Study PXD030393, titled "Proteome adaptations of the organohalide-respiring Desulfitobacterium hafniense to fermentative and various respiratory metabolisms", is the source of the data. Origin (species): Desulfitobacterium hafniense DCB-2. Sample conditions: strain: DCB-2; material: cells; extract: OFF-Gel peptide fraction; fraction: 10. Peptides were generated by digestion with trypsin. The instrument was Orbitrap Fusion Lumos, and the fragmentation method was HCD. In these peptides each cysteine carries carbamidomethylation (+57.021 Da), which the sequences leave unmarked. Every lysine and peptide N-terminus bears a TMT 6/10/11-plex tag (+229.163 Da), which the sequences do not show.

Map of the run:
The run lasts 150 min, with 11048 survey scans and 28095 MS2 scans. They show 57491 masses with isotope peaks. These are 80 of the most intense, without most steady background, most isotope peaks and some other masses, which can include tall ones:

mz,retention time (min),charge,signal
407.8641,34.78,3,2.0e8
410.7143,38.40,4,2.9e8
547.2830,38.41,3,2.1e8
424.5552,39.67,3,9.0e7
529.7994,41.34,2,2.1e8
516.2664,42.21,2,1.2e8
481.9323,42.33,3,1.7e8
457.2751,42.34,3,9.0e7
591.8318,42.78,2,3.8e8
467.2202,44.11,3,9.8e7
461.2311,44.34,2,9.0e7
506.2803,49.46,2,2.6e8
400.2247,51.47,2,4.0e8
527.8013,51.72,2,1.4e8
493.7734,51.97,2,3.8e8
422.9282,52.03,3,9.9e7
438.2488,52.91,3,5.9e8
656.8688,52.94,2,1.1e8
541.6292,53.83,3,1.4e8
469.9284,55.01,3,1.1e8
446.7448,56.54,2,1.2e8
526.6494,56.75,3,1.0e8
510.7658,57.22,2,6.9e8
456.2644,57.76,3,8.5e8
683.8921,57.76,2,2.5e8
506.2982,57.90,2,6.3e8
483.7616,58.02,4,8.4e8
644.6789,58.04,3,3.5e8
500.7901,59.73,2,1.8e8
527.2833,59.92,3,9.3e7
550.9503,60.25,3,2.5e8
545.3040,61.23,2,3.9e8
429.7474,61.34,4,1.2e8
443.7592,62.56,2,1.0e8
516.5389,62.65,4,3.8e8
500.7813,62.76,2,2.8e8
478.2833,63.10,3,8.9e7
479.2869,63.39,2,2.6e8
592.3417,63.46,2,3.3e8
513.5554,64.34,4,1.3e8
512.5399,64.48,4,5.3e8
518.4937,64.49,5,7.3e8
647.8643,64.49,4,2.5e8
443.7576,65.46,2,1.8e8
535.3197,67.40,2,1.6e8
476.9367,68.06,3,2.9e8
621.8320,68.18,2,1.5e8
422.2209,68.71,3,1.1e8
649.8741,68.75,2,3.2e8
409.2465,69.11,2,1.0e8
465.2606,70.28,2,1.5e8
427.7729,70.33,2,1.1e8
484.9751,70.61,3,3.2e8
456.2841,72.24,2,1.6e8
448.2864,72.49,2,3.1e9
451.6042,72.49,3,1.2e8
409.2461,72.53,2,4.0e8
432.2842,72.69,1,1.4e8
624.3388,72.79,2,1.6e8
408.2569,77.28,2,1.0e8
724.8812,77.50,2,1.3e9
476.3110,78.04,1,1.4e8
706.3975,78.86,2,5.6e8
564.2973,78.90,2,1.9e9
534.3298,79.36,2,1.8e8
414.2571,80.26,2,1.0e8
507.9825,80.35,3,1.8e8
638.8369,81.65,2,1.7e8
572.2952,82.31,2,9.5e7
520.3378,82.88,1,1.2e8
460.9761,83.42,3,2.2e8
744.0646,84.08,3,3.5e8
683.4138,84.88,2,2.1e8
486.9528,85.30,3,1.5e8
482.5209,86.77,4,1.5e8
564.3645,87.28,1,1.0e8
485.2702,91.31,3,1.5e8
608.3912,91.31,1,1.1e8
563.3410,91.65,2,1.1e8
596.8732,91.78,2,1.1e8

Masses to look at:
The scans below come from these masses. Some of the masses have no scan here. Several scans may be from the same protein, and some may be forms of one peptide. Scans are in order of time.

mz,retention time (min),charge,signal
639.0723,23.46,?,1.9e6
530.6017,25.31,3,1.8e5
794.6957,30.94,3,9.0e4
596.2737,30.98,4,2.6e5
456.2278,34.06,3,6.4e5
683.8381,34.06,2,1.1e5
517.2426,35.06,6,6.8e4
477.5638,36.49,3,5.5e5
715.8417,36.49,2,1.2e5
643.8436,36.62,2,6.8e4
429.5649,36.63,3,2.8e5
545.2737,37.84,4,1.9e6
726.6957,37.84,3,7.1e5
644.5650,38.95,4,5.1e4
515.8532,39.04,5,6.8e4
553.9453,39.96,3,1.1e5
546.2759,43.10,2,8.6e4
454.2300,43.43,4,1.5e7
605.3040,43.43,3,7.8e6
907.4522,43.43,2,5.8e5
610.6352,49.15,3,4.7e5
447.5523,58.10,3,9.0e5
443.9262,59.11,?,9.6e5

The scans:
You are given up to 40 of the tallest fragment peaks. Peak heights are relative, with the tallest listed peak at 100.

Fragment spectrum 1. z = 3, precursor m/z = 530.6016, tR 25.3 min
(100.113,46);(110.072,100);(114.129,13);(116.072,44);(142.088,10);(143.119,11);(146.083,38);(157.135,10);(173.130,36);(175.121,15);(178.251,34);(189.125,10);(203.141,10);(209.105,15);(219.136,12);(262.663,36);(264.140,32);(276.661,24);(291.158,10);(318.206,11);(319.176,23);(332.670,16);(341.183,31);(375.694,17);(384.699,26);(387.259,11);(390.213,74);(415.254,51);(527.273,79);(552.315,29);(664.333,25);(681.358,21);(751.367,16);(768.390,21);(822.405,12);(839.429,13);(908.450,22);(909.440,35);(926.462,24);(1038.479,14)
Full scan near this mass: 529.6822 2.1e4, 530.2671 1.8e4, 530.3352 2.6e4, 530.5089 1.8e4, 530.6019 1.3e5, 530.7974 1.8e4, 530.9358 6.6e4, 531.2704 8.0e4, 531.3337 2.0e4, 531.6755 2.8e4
What each peak is: imm. H at 110.072 | y5 at 527.273 | y4 at 390.213 | b2 at 415.254 | y9 at 909.440 | y5++ at 264.140 | b4++ at 341.183 | b3 at 552.315 | b5++ at 384.699 | y6 at 664.333 | b7 at 926.462 | b3++ at 276.661 | y3 at 319.176 | b7-H2O at 908.450 | b4 at 681.358 | b5 at 768.390 | b5-H2O++ at 375.694 | y6++ at 332.670 | y7 at 751.367 | int(HA) at 209.105 | y1 at 175.121 | y10 at 1038.479 | b6 at 839.429 | y8 at 822.405 | a2 at 387.259
Peptide call: GQHESASHHASGR (confident)

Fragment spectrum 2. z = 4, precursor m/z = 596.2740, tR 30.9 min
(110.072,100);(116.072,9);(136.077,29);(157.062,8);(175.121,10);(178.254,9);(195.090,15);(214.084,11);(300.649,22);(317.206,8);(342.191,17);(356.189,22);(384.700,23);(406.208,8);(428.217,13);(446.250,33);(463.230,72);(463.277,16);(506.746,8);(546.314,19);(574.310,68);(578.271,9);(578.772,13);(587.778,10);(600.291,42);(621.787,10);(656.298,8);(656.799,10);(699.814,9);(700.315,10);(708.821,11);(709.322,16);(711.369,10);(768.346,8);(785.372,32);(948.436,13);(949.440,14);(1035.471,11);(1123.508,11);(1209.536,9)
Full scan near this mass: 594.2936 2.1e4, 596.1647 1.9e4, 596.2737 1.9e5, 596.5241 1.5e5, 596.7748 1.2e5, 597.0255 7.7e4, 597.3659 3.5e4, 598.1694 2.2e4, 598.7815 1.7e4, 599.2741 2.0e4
What each peak is: imm. H at 110.072 | y5 at 463.230 | b3 at 574.310 | y6 at 600.291 | b2 at 446.250 | y8 at 785.372 | imm. Y at 136.077 | b5++ at 384.700 | b4++ at 356.189 | y6++ at 300.649 | a3 at 546.314 | b13-H2O++ 13C at 709.322 | int(HG) at 195.090 | y9 13C at 949.440 | b6++ at 428.217 | y9 at 948.436 | b13-H2O++ at 708.821 | y10 at 1035.471 | b4 at 711.369 | b11-H2O++ at 621.787 | y1 at 175.121 | y12 at 1209.536 | b10-H2O++ at 578.271 | y8-NH3 at 768.346 | b1 at 317.206 | y4 at 406.208
Peptide call: SEQHGSSSGSSSSYGQHGSGSR (confident)

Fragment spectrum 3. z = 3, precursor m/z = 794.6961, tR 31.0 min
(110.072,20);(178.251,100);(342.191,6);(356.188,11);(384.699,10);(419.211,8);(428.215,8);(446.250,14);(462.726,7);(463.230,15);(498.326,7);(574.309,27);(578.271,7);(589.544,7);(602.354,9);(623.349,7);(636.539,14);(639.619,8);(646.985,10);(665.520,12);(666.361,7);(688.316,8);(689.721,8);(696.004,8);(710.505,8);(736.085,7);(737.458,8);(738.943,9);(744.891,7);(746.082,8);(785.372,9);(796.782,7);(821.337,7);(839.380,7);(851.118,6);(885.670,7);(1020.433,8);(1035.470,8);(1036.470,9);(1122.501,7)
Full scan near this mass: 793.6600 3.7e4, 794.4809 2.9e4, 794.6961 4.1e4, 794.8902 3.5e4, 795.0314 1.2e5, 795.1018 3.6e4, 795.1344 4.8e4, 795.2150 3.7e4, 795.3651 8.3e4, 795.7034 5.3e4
The same neutral mass as scan 2, at another charge and at about the same time. Shared peaks include that scan's b2, b3, b4++, b5++, b6++, y5, y8 and y10.
What each peak is: b3 at 574.309 | imm. H at 110.072 | y5 at 463.230 | b2 at 446.250 | b4++ at 356.188 | b5++ at 384.699 | y10 13C at 1036.470 | y8 at 785.372 | b6-H2O++ at 419.211 | b6++ at 428.215 | y10 at 1035.470 | b7-H2O++ at 462.726 | y11 at 1122.501 | b10-H2O++ at 578.271
Peptide call: SEQHGSSSGSSSSYGQHGSGSR (probable)

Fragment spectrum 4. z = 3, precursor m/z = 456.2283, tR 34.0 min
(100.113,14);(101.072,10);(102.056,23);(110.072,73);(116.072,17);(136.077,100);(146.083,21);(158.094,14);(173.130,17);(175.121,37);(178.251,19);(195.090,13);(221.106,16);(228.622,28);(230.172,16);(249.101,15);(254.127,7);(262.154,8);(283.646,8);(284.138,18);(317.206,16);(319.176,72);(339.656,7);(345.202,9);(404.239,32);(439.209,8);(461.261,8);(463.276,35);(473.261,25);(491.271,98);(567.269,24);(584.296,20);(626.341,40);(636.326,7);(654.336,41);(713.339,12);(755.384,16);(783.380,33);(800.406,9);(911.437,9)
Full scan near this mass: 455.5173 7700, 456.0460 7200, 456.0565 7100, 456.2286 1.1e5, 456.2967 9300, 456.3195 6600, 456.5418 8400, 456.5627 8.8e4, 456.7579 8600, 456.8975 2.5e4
What each peak is: imm. Y at 136.077 | b3 at 491.271 | imm. H at 110.072 | y3 at 319.176 | b4 at 654.336 | a4 at 626.341 | y1 at 175.121 | a3 at 463.276 | b5 at 783.380 | b2 at 404.239 | y4++ at 228.622 | b3-H2O at 473.261 | y5-NH3 at 567.269 | imm. E at 102.056 | y5 at 584.296 | y5-NH3++ at 284.138 | b1 at 317.206 | tag ion at 230.172 | a5 at 755.384 | y1-NH3 at 158.094 | int(HG) at 195.090 | y6 at 713.339 | imm. Q at 101.072 | b6 at 911.437 | y4-NH3 at 439.209 | y2 at 262.154 | y5-H2O++ at 283.646 | b4-H2O at 636.326
Peptide call: SSSYEQHGSR (confident)

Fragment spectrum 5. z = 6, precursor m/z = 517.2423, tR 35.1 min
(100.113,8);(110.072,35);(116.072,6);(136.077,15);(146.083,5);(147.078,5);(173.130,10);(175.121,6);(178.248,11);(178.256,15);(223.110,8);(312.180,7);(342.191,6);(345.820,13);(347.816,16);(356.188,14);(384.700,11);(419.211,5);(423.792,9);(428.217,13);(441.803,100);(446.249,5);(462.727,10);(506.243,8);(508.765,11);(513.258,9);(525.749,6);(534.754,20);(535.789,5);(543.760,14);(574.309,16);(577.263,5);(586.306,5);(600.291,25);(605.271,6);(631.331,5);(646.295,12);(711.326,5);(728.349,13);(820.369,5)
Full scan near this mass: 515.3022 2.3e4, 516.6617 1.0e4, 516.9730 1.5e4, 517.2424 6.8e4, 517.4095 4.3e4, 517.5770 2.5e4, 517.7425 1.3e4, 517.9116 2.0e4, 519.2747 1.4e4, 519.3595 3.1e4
What each peak is: imm. H at 110.072 | y6 at 600.291 | b9-H2O++ at 534.754 | b3 at 574.309 | imm. Y at 136.077 | b4++ at 356.188 | b9++ at 543.760 | y7 at 728.349 | b6++ at 428.217 | b5++ at 384.700 | b7-H2O++ at 462.727 | y5 at 513.258 | b8-H2O++ at 506.243 | y1 at 175.121 | y12++ at 577.263 | b6-H2O++ at 419.211 | y7-NH3 at 711.326 | b2 at 446.249
Peptide call: SEQHGSSSGLSSSYGQHGSGSHQSSGHGR (probable)

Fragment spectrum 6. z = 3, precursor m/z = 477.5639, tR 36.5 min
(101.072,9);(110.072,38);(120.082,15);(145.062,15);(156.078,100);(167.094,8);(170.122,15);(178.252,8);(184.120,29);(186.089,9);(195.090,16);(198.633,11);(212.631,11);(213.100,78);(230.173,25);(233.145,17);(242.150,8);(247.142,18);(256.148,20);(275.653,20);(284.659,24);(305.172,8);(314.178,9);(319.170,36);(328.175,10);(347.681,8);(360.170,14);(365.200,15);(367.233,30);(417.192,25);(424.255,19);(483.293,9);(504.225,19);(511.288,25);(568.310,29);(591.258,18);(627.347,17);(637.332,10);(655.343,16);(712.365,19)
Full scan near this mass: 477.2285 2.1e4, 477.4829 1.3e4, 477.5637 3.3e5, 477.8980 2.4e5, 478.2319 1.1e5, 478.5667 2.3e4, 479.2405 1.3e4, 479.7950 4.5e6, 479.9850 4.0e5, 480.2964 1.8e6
What each peak is: y1 at 156.078 | y2 at 213.100 | imm. H at 110.072 | b5-H2O++ at 319.170 | b1 at 367.233 | b4 at 568.310 | b1++ at 184.120 | tag ion at 230.173 | y4 at 417.192 | b3 at 511.288 | b4++ at 284.659 | b4-H2O++ at 275.653 | b3++ at 256.148 | b6 at 712.365 | y5 at 504.225 | b2 at 424.255 | b3-H2O++ at 247.142 | y6 at 591.258 | a5 at 627.347 | b5 at 655.343 | y2-H2O at 195.090 | int(GS) at 145.062 | imm. F at 120.082 | y3 at 360.170 | b2++ at 212.631 | b5++ at 328.175 | b5-H2O at 637.332 | imm. Q at 101.072 | a3 at 483.293 | int(GQ) at 186.089 | b6-H2O++ at 347.681
Peptide call: HGSGSGQSSGFGH (confident)

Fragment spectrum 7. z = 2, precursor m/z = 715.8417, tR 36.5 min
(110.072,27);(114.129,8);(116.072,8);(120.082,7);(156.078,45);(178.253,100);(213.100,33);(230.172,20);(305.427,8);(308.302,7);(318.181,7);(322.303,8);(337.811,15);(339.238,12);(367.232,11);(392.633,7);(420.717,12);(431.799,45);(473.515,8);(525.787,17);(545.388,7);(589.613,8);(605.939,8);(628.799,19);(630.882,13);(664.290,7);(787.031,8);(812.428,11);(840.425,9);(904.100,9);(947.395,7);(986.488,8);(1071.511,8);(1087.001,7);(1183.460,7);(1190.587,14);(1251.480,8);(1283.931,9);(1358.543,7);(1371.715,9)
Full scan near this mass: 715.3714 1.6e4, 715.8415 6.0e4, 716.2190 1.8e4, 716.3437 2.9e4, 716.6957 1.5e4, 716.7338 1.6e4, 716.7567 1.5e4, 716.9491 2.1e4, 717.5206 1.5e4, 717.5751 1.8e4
Same neutral mass as scan 6, at another charge and at about the same time. Recurring here: that scan's b1, y1 and y2.
What each peak is: y1 at 156.078 | y2 at 213.100 | imm. H at 110.072 | tag ion at 230.172 | b7++ at 420.717 | a1 at 339.238 | a7 at 812.428 | b1 at 367.232 | b7 at 840.425 | b10 at 1071.511 | imm. F at 120.082
Peptide call: HGSGSGQSSGFGH (probable)

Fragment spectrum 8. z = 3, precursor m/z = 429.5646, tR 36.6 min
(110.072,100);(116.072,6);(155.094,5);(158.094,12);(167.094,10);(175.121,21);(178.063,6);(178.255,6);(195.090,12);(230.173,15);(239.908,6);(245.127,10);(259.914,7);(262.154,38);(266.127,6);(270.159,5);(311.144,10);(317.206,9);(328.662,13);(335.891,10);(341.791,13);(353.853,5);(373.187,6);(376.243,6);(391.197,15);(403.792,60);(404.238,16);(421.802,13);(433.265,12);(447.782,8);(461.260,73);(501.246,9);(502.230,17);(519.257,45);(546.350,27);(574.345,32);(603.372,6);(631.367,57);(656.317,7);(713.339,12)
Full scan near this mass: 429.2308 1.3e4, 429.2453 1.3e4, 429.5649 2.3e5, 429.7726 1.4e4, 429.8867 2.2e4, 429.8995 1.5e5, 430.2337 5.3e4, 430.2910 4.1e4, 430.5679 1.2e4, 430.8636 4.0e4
What each peak is: imm. H at 110.072 | b3 at 461.260 | b5 at 631.367 | y4 at 519.257 | y2 at 262.154 | b4 at 574.345 | a4 at 546.350 | y1 at 175.121 | y4-NH3 at 502.230 | b2 at 404.238 | tag ion at 230.173 | y3 at 391.197 | y5++ at 328.662 | y6 at 713.339 | int(GH) at 195.090 | a3 at 433.265 | y1-NH3 at 158.094 | int(GH-CO) at 167.094 | y2-NH3 at 245.127 | b1 at 317.206 | y4-H2O at 501.246 | y5 at 656.317 | a5 at 603.372 | y3-H2O at 373.187 | a2 at 376.243 | int(HQ) at 266.127
Peptide call: SSGLGHQESR (confident)

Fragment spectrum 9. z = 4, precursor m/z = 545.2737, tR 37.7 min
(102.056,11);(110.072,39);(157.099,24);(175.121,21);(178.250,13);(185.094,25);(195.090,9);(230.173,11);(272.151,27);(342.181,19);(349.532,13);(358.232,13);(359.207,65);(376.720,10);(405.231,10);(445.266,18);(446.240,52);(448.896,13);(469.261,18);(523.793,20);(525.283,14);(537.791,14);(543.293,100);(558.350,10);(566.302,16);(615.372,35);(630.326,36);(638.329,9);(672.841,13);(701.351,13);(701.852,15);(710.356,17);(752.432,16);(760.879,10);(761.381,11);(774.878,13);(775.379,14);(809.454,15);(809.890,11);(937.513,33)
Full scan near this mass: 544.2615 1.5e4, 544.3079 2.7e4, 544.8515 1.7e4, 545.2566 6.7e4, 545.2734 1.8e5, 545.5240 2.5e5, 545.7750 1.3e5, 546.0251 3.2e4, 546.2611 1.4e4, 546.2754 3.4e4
What each peak is: y5 at 543.293 | y3 at 359.207 | y4 at 446.240 | imm. H at 110.072 | y6 at 630.326 | b4 at 615.372 | b7 at 937.513 | y5++ at 272.151 | int(SP) at 185.094 | int(SP-CO) at 157.099 | y1 at 175.121 | y3-NH3 at 342.181 | b2 at 445.266 | b7++ at 469.261 | b13++ at 710.356 | b5 at 752.432 | b9++ at 566.302 | b13-H2O++ 13C at 701.852 | b6 at 809.454 | b8++ at 537.791 | y5-H2O at 525.283 | b14++ 13C at 775.379 | b1 at 358.232 | b12-H2O++ at 672.841 | b14++ at 774.878 | b13-H2O++ at 701.351 | tag ion at 230.173 | b6++ at 405.231 | b3 at 558.350 | b5++ at 376.720 | b11++ at 638.329 | int(GH) at 195.090
Peptide call: QSLGHGQHGSGSGQ[Deamidated]SPSPSR (confident)

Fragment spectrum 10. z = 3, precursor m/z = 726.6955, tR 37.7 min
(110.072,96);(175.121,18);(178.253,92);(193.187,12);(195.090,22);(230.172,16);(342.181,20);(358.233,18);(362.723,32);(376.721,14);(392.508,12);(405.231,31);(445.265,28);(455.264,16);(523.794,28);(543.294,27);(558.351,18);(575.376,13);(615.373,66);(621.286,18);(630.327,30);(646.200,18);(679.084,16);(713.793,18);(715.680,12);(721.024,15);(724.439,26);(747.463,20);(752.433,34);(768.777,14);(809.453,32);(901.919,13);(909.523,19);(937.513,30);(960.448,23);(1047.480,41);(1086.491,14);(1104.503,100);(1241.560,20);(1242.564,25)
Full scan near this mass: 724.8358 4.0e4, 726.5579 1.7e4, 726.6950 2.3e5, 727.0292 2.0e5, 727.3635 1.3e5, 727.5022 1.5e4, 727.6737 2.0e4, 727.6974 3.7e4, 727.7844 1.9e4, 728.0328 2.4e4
Same neutral mass as scan 9, in a different charge state and at about the same time. Shared peaks include scan 9's b5, b5++, b6, b6++, b7, y1, y5 and y6.
What each peak is: y12 at 1104.503 | imm. H at 110.072 | b4 at 615.373 | y11 at 1047.480 | b5 at 752.433 | b6 at 809.453 | b6++ at 405.231 | y6 at 630.327 | b7 at 937.513 | b2 at 445.265 | y5 at 543.294 | a5 at 724.439 | y13 13C at 1242.564 | y10 at 960.448 | int(GH) at 195.090 | y13 at 1241.560 | y3-NH3 at 342.181 | a7 at 909.523 | y1 at 175.121 | y13++ at 621.286 | b3 at 558.351 | b1 at 358.233 | tag ion at 230.172 | prec-NH3+++ at 721.024 | b5++ at 376.721 | y12-H2O at 1086.491 | b17-NH3++ at 901.919
Peptide call: QSLGHGQHGSGSGQ[Deamidated]SPSPSR (probable)

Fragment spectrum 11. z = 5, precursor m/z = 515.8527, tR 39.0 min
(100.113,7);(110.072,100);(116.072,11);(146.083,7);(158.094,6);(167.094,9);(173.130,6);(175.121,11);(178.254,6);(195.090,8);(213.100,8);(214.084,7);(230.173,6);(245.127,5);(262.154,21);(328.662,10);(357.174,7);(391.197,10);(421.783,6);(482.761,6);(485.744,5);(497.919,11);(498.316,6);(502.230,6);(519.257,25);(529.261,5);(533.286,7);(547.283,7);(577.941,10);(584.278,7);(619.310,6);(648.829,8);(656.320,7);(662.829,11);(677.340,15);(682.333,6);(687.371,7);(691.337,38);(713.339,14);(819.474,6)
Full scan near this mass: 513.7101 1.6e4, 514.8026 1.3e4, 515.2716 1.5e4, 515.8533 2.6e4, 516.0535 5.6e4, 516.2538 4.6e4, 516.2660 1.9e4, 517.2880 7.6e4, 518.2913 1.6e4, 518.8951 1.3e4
Compared with scan 8, the neutral mass is about 1288.56 Da heavier. The peaks in common include scan 8's y1, y2, y3, y4, y5, y5++ and y6.
What each peak is: imm. H at 110.072 | b12++ at 691.337 | y4 at 519.257 | y2 at 262.154 | y6 at 713.339 | y1 at 175.121 | b11++ at 662.829 | y5++ at 328.662 | y3 at 391.197 | int(GH-CO) at 167.094 | int(GH) at 195.090 | b8++ at 547.283 | b5-NH3 at 687.371 | y5 at 656.320 | y6++ at 357.174 | tag ion at 230.173 | b7++ at 482.761 | b12-H2O++ at 682.333 | y1-NH3 at 158.094 | b10++ at 619.310 | y4-NH3 at 502.230 | y10++ at 529.261 | y9++ at 485.744 | y2-NH3 at 245.127
Peptide call: SSSRGPYESGSGHSSGLGHQESR (confident)

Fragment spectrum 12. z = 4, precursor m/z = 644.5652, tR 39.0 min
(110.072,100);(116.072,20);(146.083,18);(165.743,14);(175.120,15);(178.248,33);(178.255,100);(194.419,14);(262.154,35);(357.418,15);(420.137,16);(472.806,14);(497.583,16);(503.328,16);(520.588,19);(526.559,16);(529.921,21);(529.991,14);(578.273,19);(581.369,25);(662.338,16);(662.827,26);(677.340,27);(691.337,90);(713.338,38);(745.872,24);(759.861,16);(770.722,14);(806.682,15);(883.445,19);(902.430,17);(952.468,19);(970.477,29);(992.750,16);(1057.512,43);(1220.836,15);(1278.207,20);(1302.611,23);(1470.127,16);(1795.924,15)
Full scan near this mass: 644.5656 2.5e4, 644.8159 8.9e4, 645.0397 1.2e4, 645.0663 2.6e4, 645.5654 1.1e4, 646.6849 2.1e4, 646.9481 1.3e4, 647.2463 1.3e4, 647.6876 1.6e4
Same neutral mass as scan 11, at another charge and at about the same time. The peaks in common include scan 11's b11++, b12++, y1, y2 and y6.
What each peak is: imm. H at 110.072 | b12++ at 691.337 | y10 at 1057.512 | y6 at 713.338 | y2 at 262.154 | y9 at 970.477 | b11++ at 662.827 | y9-H2O at 952.468 | y8 at 883.445 | b13++ at 759.861 | y1 at 175.120
Peptide call: SSSRGPYESGSGHSSGLGHQESR (probable)

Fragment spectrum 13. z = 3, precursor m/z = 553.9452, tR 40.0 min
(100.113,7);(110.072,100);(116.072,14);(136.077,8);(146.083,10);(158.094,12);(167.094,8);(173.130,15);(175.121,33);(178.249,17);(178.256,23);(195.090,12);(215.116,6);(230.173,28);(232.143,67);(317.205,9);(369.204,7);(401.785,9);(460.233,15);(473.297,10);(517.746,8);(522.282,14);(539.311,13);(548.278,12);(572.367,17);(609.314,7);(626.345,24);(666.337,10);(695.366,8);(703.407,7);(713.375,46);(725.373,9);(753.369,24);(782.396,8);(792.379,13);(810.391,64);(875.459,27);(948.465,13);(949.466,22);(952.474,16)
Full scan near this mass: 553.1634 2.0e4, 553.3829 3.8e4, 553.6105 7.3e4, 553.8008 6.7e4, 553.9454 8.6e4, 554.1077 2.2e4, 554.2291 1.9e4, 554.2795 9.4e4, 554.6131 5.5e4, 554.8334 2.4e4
What each peak is: imm. H at 110.072 | b6 at 810.391 | y7 at 713.375 | y1 at 175.121 | tag ion at 230.173 | b5 at 753.369 | y6 at 626.345 | b2 at 522.282 | b6-H2O at 792.379 | y5 at 539.311 | int(GH) at 195.090 | y1-NH3 at 158.094 | b4 at 666.337 | a5 at 725.373 | int(GH-CO) at 167.094 | y7-H2O at 695.366 | a6 at 782.396 | imm. Y at 136.077 | b8++ at 517.746 | y3 at 369.204 | b3 at 609.314
Peptide call: YESGSGHSSGLGHR (confident)

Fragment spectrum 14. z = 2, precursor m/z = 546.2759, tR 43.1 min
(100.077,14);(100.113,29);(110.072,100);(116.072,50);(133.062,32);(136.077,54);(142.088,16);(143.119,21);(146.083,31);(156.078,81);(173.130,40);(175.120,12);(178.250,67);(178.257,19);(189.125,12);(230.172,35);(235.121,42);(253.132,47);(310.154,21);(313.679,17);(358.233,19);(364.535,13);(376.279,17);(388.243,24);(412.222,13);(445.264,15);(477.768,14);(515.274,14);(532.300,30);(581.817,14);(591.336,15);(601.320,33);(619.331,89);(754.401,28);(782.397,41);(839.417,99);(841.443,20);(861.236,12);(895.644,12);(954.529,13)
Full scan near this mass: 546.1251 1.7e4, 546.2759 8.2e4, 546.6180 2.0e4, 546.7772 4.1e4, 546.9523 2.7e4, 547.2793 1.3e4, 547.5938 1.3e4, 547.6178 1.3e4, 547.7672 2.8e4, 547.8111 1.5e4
What each peak is: imm. H at 110.072 | b6 at 839.417 | b4 at 619.331 | y1 at 156.078 | imm. Y at 136.077 | y2 at 253.132 | y2-H2O at 235.121 | b5 at 782.397 | tag ion at 230.172 | b4-H2O at 601.320 | b3 at 532.300 | a5 at 754.401 | y3 at 310.154 | b1 at 358.233 | a4 at 591.336 | b2 at 445.264 | b3-NH3 at 515.274
Peptide call: QSSSYGPH (confident)

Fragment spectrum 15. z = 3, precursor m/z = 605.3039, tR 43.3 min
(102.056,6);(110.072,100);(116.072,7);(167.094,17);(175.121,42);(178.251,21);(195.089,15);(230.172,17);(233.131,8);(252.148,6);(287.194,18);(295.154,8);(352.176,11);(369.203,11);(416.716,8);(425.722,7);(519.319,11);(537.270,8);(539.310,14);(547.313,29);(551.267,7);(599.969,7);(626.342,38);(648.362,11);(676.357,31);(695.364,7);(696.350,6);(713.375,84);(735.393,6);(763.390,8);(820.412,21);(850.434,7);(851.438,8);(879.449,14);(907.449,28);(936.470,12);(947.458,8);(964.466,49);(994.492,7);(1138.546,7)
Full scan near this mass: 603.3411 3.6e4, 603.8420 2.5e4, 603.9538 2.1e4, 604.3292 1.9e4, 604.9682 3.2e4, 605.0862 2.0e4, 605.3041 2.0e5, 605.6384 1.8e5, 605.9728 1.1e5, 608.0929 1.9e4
Against scan 13, the neutral mass is about 154.08 Da heavier. Shared peaks include scan 13's y1, y3, y5, y6 and y7. Moved by the same mass: that scan's b2 to 676.357 (b4 here), b3 to 763.390 (b5 here), b4 to 820.412 (b6 here), b5 to 907.449 (b7 here), b6 to 964.466 (b8 here).
What each peak is: imm. H at 110.072 | y7 at 713.375 | b8 at 964.466 | y1 at 175.121 | y6 at 626.342 | b4 at 676.357 | b3 at 547.313 | b7 at 907.449 | b6 at 820.412 | b1 at 287.194 | tag ion at 230.172 | int(GH-CO) at 167.094 | int(GH) at 195.089 | a7 at 879.449 | y5 at 539.310 | a8 at 936.470 | a3 at 519.319 | y3-NH3 at 352.176 | a4 at 648.362 | y3 at 369.203 | y8-H2O++ at 416.716 | b5 at 763.390 | y2-NH3 at 295.154 | y8 13C at 851.438 | y10 at 994.492 | b9++ at 551.267 | y8++ at 425.722 | y8 at 850.434 | y12 at 1138.546 | y7-H2O at 695.364 | y7-NH3 at 696.350 | a5 at 735.393 | imm. E at 102.056
Peptide call: GPYESGSGHSSGLGHR (confident)

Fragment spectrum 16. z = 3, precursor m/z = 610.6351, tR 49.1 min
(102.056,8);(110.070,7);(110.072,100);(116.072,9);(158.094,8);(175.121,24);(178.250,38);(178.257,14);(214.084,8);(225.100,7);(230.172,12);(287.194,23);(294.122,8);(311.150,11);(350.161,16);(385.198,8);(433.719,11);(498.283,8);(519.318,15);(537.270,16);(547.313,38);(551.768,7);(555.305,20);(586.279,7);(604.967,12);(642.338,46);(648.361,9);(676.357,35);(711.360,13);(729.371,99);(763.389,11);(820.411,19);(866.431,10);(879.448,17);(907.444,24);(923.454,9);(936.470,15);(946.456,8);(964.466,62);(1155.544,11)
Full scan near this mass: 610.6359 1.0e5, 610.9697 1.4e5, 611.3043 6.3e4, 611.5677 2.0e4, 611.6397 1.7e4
Relative to scan 15, this peptide measures about 15.99 Da heavier. The peaks in common include scan 15's b1, b3, b4, b5, b6, b7, b8 and y1. Moved by the same mass: that scan's y3 to 385.198, y5 to 555.305, y6 to 642.338, y7 to 729.371, y8 to 866.431.
What each peak is: imm. H at 110.072 | y7 at 729.371 | b8 at 964.466 | y6 at 642.338 | b3 at 547.313 | b4 at 676.357 | b7 at 907.444 | y1 at 175.121 | b1 at 287.194 | y5 at 555.305 | b6 at 820.411 | a7 at 879.448 | a8 at 936.470 | a3 at 519.318 | y7-H2O at 711.360 | tag ion at 230.172 | y2-NH3 at 311.150 | b5 at 763.389 | y8++ at 433.719 | y8 at 866.431 | a4 at 648.361 | y9 at 923.454 | y1-NH3 at 158.094 | b8-H2O at 946.456 | y3 at 385.198 | y4 at 498.283 | imm. E at 102.056 | int(HS) at 225.100
Peptide call: GPYESGSGHSSGLGH[Oxidation]R (likely)

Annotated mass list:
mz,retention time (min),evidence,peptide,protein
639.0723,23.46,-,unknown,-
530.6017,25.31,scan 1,GQHESASHHASGR,"HRNR of Homo sapiens, a contaminant"
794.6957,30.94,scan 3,SEQHGSSSGSSSSYGQHGSGSR,"HRNR of Homo sapiens, a contaminant"
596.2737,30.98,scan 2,SEQHGSSSGSSSSYGQHGSGSR,"HRNR of Homo sapiens, a contaminant"
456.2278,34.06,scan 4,SSSYEQHGSR,"HRNR of Homo sapiens, a contaminant"
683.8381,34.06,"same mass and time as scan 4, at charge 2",SSSYEQHGSR,"HRNR of Homo sapiens, a contaminant"
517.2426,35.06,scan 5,SEQHGSSSGLSSSYGQHGSGSHQSSGHGR,"HRNR of Homo sapiens, a contaminant"
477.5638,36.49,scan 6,HGSGSGQSSGFGH,"HRNR of Homo sapiens, a contaminant"
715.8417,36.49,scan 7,HGSGSGQSSGFGH,"HRNR of Homo sapiens, a contaminant"
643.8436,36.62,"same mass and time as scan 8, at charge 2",SSGLGHQESR,"HRNR of Homo sapiens, a contaminant"
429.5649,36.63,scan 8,SSGLGHQESR,"HRNR of Homo sapiens, a contaminant"
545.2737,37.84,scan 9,QSLGHGQHGSGSGQ[Deamidated]SPSPSR,"HRNR of Homo sapiens, a contaminant"
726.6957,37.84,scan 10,QSLGHGQHGSGSGQ[Deamidated]SPSPSR,"HRNR of Homo sapiens, a contaminant"
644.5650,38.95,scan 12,SSSRGPYESGSGHSSGLGHQESR,"HRNR of Homo sapiens, a contaminant"
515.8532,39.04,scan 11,SSSRGPYESGSGHSSGLGHQESR,"HRNR of Homo sapiens, a contaminant"
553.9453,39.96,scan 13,YESGSGHSSGLGHR,"HRNR of Homo sapiens, a contaminant"
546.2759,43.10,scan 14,QSSSYGPH,"HRNR of Homo sapiens, a contaminant"
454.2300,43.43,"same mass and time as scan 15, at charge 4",GPYESGSGHSSGLGHR,"HRNR of Homo sapiens, a contaminant"
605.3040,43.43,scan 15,GPYESGSGHSSGLGHR,"HRNR of Homo sapiens, a contaminant"
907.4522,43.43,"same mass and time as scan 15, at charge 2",GPYESGSGHSSGLGHR,"HRNR of Homo sapiens, a contaminant"
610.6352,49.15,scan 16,GPYESGSGHSSGLGH[Oxidation]R (uncertain),"HRNR of Homo sapiens, a contaminant, if the peptide is right"
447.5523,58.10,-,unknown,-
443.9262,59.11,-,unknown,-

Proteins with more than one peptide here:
- Scans 1, 2, 3, 4, 5, 6, 7, 8, 9, 10, 11, 12, 13, 14 and 15: 11 peptides of Hornerin (HRNR, Q86YZ3, Homo sapiens), a common contaminant. These scans cover residues 554-561, 568-590, 739-767, 868-880, 922-934, 954-963, 970-1011 and 1038-1053 of its 2850 residues. Scan 16 may belong here too.